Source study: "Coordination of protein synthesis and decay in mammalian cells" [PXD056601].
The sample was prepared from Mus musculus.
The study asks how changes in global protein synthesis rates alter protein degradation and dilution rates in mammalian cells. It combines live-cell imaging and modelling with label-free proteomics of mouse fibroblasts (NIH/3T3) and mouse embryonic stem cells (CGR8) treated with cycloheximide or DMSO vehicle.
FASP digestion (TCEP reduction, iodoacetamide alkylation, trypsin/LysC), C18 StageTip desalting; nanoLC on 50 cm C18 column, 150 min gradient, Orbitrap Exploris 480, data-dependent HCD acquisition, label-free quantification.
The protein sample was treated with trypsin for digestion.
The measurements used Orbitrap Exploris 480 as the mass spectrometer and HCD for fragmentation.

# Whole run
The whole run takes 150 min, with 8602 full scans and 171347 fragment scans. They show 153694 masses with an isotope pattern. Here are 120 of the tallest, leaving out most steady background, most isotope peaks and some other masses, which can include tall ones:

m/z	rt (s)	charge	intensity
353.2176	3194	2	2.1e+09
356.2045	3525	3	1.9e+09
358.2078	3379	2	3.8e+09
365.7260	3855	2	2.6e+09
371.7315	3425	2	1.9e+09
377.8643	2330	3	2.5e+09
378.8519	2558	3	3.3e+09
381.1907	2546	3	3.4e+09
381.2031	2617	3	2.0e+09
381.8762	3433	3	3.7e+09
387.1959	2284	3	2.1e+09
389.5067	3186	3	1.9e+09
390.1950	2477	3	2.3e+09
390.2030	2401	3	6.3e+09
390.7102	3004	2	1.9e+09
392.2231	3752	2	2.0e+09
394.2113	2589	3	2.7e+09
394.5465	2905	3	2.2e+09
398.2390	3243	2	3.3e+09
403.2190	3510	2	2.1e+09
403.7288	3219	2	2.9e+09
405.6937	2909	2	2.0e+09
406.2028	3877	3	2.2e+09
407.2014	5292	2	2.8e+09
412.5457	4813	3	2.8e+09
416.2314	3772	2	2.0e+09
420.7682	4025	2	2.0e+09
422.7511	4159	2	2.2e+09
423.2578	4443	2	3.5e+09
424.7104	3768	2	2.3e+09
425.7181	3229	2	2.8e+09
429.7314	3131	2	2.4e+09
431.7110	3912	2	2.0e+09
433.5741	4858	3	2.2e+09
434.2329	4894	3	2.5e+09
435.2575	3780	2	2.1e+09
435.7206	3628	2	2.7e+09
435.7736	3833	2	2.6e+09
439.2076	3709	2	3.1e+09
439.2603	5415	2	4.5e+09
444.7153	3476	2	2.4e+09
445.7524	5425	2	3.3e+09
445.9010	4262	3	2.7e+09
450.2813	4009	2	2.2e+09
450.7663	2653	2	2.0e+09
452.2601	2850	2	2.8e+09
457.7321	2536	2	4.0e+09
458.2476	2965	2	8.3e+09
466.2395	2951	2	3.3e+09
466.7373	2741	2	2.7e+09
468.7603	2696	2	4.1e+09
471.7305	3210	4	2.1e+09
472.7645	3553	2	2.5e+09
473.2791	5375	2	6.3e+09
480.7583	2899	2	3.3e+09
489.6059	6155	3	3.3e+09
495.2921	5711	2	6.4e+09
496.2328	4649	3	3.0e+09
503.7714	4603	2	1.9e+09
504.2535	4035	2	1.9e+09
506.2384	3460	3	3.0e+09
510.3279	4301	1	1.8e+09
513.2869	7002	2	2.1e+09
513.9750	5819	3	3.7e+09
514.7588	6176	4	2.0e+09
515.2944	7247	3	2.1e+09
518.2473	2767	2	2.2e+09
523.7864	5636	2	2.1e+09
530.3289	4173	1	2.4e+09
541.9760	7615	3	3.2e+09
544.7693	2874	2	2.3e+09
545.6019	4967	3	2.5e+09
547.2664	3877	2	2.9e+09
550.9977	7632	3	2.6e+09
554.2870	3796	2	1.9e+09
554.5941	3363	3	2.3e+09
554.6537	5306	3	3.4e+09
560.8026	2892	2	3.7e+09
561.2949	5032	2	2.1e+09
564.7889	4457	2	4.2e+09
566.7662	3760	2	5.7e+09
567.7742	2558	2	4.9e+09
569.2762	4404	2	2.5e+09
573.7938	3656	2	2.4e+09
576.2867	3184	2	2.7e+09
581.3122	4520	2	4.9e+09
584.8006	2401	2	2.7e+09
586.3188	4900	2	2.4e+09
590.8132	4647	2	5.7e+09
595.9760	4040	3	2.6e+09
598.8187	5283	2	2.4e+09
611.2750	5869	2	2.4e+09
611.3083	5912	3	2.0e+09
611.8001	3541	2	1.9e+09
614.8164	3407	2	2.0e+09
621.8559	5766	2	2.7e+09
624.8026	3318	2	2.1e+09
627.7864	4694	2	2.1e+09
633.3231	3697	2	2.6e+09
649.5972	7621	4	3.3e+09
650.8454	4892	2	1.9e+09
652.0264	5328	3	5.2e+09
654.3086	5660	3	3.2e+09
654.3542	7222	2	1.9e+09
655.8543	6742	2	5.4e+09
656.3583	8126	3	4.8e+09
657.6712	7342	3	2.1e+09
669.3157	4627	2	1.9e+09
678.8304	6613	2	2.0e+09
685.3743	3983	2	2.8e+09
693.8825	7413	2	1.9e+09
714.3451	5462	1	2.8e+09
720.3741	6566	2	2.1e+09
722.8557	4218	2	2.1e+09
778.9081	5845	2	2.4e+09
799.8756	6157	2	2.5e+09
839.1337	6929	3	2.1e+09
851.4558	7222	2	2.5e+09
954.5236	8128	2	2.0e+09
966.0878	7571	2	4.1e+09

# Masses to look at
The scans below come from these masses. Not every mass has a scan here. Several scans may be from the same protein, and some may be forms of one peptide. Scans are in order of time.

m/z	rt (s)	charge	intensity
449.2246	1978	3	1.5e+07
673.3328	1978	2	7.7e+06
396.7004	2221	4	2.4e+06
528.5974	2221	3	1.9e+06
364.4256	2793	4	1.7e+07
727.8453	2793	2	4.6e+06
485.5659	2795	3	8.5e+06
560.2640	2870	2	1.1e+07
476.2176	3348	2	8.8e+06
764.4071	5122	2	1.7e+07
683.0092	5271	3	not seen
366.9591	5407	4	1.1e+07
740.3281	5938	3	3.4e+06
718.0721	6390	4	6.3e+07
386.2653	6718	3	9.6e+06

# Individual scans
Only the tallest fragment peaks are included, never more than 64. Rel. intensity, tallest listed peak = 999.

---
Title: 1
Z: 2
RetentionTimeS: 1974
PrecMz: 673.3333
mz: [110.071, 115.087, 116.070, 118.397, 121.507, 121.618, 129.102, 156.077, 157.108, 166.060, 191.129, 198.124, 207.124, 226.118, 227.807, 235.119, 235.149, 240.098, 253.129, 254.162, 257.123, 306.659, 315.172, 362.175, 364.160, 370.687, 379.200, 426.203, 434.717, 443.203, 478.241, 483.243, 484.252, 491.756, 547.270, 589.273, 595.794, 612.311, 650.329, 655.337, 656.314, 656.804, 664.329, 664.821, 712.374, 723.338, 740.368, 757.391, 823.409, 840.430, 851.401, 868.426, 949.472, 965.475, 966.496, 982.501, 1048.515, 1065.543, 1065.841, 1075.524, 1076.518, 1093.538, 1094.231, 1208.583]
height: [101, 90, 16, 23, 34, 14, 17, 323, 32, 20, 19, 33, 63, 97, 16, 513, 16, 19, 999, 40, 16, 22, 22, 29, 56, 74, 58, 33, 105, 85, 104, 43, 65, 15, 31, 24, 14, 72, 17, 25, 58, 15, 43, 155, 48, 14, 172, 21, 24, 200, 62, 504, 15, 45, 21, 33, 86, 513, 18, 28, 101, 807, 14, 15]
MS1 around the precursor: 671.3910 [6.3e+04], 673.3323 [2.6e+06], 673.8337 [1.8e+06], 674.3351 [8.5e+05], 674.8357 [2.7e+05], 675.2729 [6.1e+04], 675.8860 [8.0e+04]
Peak labels: 156.077: y1 +H, 253.129: y2 +P, 478.241: y4 +PQ, 254.162: b2 +RP, 484.252: b4 +TE, 612.311: b5 +Q, 306.659: b5++, 740.368: b6 +Q, 370.687: b6++, 868.426: b7 +Q, 434.717: b7++, 965.475: b8 +P, 483.243: b8++, 1093.538: b9 +Q, 547.270: b9++, 595.794: b10++ +P, 235.119: y2-H2O, 364.160: y3-NH3, 589.273: y5-NH3, 723.338: b6-NH3, 362.175: b6-NH3++, 851.401: b7-NH3, 426.203: b7-NH3++, 1075.524: b9-H2O, 1076.518: b9-NH3, 712.374: a6, 840.430: a7, 1065.543: a9, 664.329: precursor-H2O++, 664.821: precursor-NH3++, 198.124: int QP-CO, 226.118: int QP, 257.123: int QQ, 110.071: imm. H
Sequence: RPTEQQQPQPH
Confidence in the match: 0.99
From: LIM and SH3 domain protein 1 (Lasp1, Q61792)

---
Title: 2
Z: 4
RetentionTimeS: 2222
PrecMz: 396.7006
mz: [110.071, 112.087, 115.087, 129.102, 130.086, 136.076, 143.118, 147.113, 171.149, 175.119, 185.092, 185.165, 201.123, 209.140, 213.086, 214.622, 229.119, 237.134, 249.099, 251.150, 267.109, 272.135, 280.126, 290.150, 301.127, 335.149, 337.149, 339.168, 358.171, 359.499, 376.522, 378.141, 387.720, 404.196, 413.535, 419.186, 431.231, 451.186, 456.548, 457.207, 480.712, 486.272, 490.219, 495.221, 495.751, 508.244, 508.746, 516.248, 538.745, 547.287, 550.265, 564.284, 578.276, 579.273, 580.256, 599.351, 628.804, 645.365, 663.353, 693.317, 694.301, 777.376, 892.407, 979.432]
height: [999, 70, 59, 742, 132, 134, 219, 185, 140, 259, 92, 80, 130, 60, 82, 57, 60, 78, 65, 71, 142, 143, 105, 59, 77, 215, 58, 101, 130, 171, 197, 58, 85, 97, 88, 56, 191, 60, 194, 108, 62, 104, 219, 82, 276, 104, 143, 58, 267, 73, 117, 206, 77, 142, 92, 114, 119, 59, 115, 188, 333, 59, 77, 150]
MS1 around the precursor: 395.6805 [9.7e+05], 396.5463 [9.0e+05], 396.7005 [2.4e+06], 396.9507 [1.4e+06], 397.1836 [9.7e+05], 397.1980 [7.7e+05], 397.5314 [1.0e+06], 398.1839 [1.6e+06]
Peak labels: 175.119: y1 +R, 387.720: y6++, 431.231: y7++ +S, 495.751: y8++ +E, 564.284: y9++ +H, 376.522: y9+++, 628.804: y10++ +E, 693.317: y11++ +E, 171.149: a2, 495.221: int VEEH, 110.071: imm. H, 112.087: imm. R-NH3
Sequence: VVEEHESVEQSRR
Confidence in the match: 0.99
From: Ubiquitin carboxyl-terminal hydrolase 32 (Usp32, F8VPZ3)

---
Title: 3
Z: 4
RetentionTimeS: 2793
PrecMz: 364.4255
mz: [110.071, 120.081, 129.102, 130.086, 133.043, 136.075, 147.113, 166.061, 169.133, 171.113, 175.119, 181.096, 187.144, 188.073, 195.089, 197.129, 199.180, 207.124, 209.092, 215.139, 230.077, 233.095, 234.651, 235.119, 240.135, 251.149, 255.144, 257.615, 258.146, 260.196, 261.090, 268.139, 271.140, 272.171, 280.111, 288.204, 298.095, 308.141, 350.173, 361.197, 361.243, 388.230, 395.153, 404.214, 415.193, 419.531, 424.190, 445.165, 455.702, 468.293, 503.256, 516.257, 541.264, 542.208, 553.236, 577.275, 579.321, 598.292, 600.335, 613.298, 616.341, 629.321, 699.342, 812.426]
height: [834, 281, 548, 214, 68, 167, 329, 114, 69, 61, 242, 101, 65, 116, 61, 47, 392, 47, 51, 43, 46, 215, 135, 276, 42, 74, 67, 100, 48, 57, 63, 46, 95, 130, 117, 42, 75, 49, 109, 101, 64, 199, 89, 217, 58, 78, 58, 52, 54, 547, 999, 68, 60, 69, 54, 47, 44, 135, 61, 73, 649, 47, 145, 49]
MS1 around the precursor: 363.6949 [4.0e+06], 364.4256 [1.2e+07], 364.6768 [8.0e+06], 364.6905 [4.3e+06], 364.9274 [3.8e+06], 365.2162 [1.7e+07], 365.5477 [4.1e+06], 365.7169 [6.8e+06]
Peak labels: 147.113: y1 +K, 404.214: y4 +GAE, 541.264: y5 +H, 271.140: y5++, 181.096: y5+++, 598.292: y6 +G, 699.342: y7 +T, 350.173: y7++, 812.426: y8 +L, 419.531: y11+++ +HC(+57.02)F, 129.102: y1-H2O, 130.086: y1-NH3, 258.146: y2-H2O, 171.113: a2, 445.165: int HC(+57.02)F, 110.071: imm. H, 120.081: imm. F, 133.043: imm. C(cam)
Sequence: TPHC(+57.02)FLTGHGAEK
Confidence in the match: 0.99
From: Isoaspartyl peptidase/L-asparaginase (Asrgl1, Q8C0M9)

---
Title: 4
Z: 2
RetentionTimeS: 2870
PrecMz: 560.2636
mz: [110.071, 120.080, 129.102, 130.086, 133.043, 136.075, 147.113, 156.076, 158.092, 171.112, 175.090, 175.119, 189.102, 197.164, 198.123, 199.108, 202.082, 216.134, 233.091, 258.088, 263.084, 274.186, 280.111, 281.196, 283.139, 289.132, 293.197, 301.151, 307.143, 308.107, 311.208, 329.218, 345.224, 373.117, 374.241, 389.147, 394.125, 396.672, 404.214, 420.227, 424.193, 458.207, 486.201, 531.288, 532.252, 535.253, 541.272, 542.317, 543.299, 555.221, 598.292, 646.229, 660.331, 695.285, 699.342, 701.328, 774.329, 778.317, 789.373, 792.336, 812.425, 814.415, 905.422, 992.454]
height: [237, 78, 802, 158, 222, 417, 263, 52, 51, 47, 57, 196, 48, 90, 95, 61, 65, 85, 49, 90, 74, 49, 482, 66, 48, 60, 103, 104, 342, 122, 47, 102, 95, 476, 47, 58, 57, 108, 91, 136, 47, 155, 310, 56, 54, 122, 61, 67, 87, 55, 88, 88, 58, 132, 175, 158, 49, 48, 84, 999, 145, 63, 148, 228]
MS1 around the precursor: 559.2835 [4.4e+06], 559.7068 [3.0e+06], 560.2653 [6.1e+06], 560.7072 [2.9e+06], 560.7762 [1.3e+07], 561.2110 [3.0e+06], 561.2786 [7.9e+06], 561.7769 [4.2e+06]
Compared with scan 3, the neutral mass is about 335.16 Da lighter. Recurring here: scan 3's y1, y4, y5, y6, y7 and y8.
Peak labels: 147.113: y1 +K, 404.214: y4 +GAE, 541.272: y5 +H, 598.292: y6 +G, 699.342: y7 +T, 812.425: y8 +L, 308.107: b2 +C(+57.02)F, 129.102: y1-H2O, 130.086: y1-NH3, 133.043: a1, 280.111: a2, 110.071: imm. H, 120.080: imm. F
Sequence: C(+57.02)FLTGHGAEK
Confidence in the match: 0.95
From: Isoaspartyl peptidase/L-asparaginase (Asrgl1, Q8C0M9)

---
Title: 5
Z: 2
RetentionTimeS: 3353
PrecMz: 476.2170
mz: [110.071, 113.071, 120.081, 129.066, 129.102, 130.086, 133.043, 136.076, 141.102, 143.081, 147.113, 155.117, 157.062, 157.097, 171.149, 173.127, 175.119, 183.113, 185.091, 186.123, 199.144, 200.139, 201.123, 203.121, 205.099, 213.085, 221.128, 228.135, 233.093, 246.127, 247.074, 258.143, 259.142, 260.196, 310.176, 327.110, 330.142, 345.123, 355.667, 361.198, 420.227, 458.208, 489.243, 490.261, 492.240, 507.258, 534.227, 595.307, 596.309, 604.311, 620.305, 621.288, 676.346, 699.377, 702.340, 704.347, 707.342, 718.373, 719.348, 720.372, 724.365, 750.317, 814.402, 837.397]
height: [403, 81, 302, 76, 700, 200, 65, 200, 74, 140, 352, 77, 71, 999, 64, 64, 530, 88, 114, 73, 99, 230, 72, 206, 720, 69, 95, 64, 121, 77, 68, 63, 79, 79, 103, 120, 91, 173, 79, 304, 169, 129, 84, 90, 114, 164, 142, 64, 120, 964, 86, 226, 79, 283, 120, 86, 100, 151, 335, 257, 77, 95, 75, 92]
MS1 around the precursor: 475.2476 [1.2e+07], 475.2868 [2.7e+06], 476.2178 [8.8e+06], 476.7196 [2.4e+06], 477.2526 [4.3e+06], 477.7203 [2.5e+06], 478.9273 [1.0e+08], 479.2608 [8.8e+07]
Peak labels: 147.113: y1 +K, 260.196: y2 +L, 420.227: y3 +C(+57.02), 507.258: y4 +S, 604.311: y5 +P, 233.093: b2 +TM, 129.102: y1-H2O, 130.086: y1-NH3, 489.243: y4-H2O, 205.099: a2, 327.110: int PSC(+57.02)-H2O, 345.123: int PSC(+57.02), 458.208: int PSC(+57.02)L, 133.043: imm. C(cam)
Sequence: TMDPSC(+57.02)LK
Confidence in the match: 0.99
From: Histone acetyltransferase KAT7 (Kat7, Q5SVQ0)

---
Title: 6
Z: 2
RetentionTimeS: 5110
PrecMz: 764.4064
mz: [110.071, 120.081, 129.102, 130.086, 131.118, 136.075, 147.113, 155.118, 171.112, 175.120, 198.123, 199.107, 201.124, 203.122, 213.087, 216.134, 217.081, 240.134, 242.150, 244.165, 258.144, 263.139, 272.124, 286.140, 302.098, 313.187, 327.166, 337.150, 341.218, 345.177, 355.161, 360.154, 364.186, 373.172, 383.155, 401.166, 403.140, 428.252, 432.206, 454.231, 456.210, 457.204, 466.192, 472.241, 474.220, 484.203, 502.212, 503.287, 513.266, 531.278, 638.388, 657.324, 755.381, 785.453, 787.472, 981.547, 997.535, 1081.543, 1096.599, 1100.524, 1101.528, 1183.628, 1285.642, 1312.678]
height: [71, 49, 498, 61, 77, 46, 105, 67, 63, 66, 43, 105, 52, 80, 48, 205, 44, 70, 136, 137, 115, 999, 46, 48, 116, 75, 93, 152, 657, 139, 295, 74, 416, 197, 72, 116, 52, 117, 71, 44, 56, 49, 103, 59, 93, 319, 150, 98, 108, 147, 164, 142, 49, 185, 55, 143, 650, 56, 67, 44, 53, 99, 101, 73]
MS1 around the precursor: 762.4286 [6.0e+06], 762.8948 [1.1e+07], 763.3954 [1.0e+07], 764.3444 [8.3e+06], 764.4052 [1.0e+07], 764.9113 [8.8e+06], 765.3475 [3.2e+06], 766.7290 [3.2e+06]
Peak labels: 147.113: y1 +K, 244.165: y2 +P, 341.218: y3 +P, 428.252: y4 +S, 638.388: y6 +PL, 785.453: y7 +F, 997.535: y9 +PD, 1096.599: y10 +V, 1183.628: y11 +S, 1312.678: y12 +E, 216.134: b2 +SK, 345.177: b3 +E, 432.206: b4 +S, 531.278: b5 +V, 129.102: y1-H2O, 130.086: y1-NH3, 198.123: b2-H2O, 199.107: b2-NH3, 327.166: b3-H2O, 513.266: b5-H2O, 360.154: int PDF, 657.324: int PDFPLS, 120.081: imm. F
Sequence: SKESVPDFPLSPPK
Confidence in the match: 0.99
From: Stathmin (Stmn1, P54227)

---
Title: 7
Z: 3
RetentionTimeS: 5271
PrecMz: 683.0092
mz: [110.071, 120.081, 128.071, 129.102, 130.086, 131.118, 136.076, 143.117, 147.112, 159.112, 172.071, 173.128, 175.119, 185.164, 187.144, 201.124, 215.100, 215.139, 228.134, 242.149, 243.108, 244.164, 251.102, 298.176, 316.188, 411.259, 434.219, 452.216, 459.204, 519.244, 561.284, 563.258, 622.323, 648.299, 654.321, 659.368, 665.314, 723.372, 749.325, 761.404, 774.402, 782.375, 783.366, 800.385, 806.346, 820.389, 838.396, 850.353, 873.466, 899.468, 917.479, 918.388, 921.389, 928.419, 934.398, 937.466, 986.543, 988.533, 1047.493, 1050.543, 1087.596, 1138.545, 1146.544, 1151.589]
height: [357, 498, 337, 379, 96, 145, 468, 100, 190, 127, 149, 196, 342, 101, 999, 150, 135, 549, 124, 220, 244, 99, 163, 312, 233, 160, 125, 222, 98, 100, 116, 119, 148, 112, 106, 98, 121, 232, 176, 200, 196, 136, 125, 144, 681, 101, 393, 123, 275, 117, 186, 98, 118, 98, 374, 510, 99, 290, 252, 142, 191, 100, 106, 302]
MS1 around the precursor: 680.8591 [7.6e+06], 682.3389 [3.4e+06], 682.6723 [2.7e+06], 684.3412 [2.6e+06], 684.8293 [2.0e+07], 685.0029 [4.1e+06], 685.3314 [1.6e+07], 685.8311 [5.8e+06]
Peak labels: none made
Sequence: no reliable match
Seems to contain ions of: TLTIVDTGIGM(+15.99)TK, charge 2, m/z 683.37; its peaks: 147.112: y1, 215.139: b2, 316.188: b3, 452.216: y4, 622.323: y6, 723.372: y7, 838.396: y8, 937.466: y9, 1050.543: y10

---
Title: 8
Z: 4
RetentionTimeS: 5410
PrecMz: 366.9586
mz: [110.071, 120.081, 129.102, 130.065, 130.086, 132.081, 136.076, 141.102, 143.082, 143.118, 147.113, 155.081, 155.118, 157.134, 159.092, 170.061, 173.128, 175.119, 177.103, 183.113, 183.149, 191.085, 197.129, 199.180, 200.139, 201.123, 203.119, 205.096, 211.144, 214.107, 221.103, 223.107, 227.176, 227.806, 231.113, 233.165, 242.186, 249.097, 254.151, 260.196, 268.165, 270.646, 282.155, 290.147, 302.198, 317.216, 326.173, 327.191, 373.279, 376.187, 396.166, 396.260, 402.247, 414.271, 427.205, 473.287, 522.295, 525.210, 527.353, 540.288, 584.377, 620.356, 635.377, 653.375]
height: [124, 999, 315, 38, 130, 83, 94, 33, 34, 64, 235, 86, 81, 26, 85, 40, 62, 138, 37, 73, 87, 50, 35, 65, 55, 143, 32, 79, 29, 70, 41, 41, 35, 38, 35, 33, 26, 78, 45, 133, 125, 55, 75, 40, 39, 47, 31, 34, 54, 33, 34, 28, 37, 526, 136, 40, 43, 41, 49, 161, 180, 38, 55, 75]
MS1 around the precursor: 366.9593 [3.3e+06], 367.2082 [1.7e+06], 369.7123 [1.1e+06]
Peak labels: 175.119: y1 +R, 290.147: y2 +D, 427.205: y3 +H, 214.107: y3++, 540.288: y4 +L, 270.646: y4++, 653.375: y5 +L, 327.191: y5++, 201.123: a2, 110.071: imm. H
Sequence: DLKVENILLHDR
Confidence in the match: 0.90
From: AP2-associated protein kinase 1 (Aak1, Q3UHJ0)

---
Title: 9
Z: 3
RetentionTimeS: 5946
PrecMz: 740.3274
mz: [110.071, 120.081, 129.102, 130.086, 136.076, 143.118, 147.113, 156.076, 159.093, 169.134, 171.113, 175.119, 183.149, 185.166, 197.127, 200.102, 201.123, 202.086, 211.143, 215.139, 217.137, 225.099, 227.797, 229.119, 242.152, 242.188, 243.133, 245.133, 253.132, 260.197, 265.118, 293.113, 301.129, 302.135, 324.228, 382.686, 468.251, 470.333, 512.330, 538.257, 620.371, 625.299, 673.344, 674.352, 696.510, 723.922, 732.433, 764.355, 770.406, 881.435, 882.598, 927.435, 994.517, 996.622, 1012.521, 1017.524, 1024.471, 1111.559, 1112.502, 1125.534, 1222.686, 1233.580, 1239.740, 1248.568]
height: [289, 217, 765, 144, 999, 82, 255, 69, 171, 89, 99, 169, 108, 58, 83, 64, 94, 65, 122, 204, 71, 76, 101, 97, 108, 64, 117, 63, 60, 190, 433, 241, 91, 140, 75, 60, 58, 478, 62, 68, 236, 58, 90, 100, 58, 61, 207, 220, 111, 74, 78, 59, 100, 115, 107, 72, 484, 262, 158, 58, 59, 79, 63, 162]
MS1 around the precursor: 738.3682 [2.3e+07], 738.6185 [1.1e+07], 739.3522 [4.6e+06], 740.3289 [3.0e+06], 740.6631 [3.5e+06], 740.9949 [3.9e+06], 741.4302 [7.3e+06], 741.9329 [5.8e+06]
Peak labels: 175.119: y1 +R, 538.257: y4 +EYA, 764.355: y6 +PE, 382.686: y6++, 927.435: y7 +Y, 1024.471: y8 +P, 1248.568: y10 +HS, 293.113: b2 +YE, 265.118: a2, 110.071: imm. H, 136.076: imm. Y, 159.093: imm. W
Sequence: YELDTWYHSPYPEEYAR
Confidence in the match: 0.90
From: Histone acetyltransferase KAT7 (Kat7, Q5SVQ0)

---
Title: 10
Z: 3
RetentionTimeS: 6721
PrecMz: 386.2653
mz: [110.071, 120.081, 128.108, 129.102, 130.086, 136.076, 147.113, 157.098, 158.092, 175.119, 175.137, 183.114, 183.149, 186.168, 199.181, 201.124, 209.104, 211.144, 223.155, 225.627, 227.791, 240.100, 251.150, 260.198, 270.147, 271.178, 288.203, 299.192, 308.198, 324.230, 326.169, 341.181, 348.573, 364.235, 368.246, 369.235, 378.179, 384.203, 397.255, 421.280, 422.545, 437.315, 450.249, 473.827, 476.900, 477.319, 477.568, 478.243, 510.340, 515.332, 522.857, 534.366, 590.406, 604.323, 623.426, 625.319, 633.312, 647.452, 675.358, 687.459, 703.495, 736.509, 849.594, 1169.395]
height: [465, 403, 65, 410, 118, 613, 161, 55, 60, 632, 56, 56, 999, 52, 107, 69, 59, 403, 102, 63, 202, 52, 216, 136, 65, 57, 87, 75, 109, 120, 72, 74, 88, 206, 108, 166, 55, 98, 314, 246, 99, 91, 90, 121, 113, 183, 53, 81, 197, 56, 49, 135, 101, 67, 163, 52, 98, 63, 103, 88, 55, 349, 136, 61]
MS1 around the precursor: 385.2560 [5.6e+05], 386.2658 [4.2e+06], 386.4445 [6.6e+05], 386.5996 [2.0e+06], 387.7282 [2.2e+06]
Peak labels: 147.113: y1 +K, 260.198: y2 +L, 397.255: y3 +H, 510.340: y4 +I, 623.426: y5 +I, 736.509: y6 +L, 849.594: y7 +I, 473.827: y8++ +P, 348.573: y9+++ +P, 211.144: b2 +LP, 308.198: b3 +P, 421.280: b4 +I, 534.366: b5 +L, 647.452: b6 +I, 129.102: y1-H2O, 130.086: y1-NH3, 183.149: a2, 223.155: int IH-CO, 251.150: int IH, 324.230: int PIL, 364.235: int IIH, 437.315: int PILI, 477.319: int LIIH, 687.459: int PILIIH, 110.071: imm. H
Sequence: LPPILIIHLK
Confidence in the match: 0.98
From: Ubiquitin carboxyl-terminal hydrolase 32 (Usp32, F8VPZ3)

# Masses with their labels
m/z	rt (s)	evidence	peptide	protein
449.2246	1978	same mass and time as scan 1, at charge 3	RPTEQQQPQPH	Lasp1
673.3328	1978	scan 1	RPTEQQQPQPH	Lasp1
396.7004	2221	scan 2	VVEEHESVEQSRR	Usp32
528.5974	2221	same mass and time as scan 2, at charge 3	VVEEHESVEQSRR	Usp32
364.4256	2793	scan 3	TPHC(+57.02)FLTGHGAEK	Asrgl1
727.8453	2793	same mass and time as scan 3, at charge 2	TPHC(+57.02)FLTGHGAEK	Asrgl1
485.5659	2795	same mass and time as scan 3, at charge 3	TPHC(+57.02)FLTGHGAEK	Asrgl1
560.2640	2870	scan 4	C(+57.02)FLTGHGAEK	Asrgl1
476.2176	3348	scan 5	TMDPSC(+57.02)LK	Kat7
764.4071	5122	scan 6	SKESVPDFPLSPPK	Stmn1
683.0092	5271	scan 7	unassigned	-
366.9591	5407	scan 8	DLKVENILLHDR	Aak1
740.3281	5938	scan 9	YELDTWYHSPYPEEYAR	Kat7
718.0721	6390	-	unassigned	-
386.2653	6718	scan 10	LPPILIIHLK	Usp32

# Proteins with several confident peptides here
- Scans 2 and 10: 2 peptides of Ubiquitin carboxyl-terminal hydrolase 32 (Usp32, F8VPZ3). These scans cover residues 1215-1227 and 1274-1283 of its 1604 residues.
- Scans 3 and 4: 2 peptides of Isoaspartyl peptidase/L-asparaginase (Asrgl1, Q8C0M9). These scans cover residues 129-141 of its 326 residues.
- Scans 5 and 9: 2 peptides of Histone acetyltransferase KAT7 (Kat7, Q5SVQ0). These scans cover residues 347-363 and 599-606 of its 613 residues.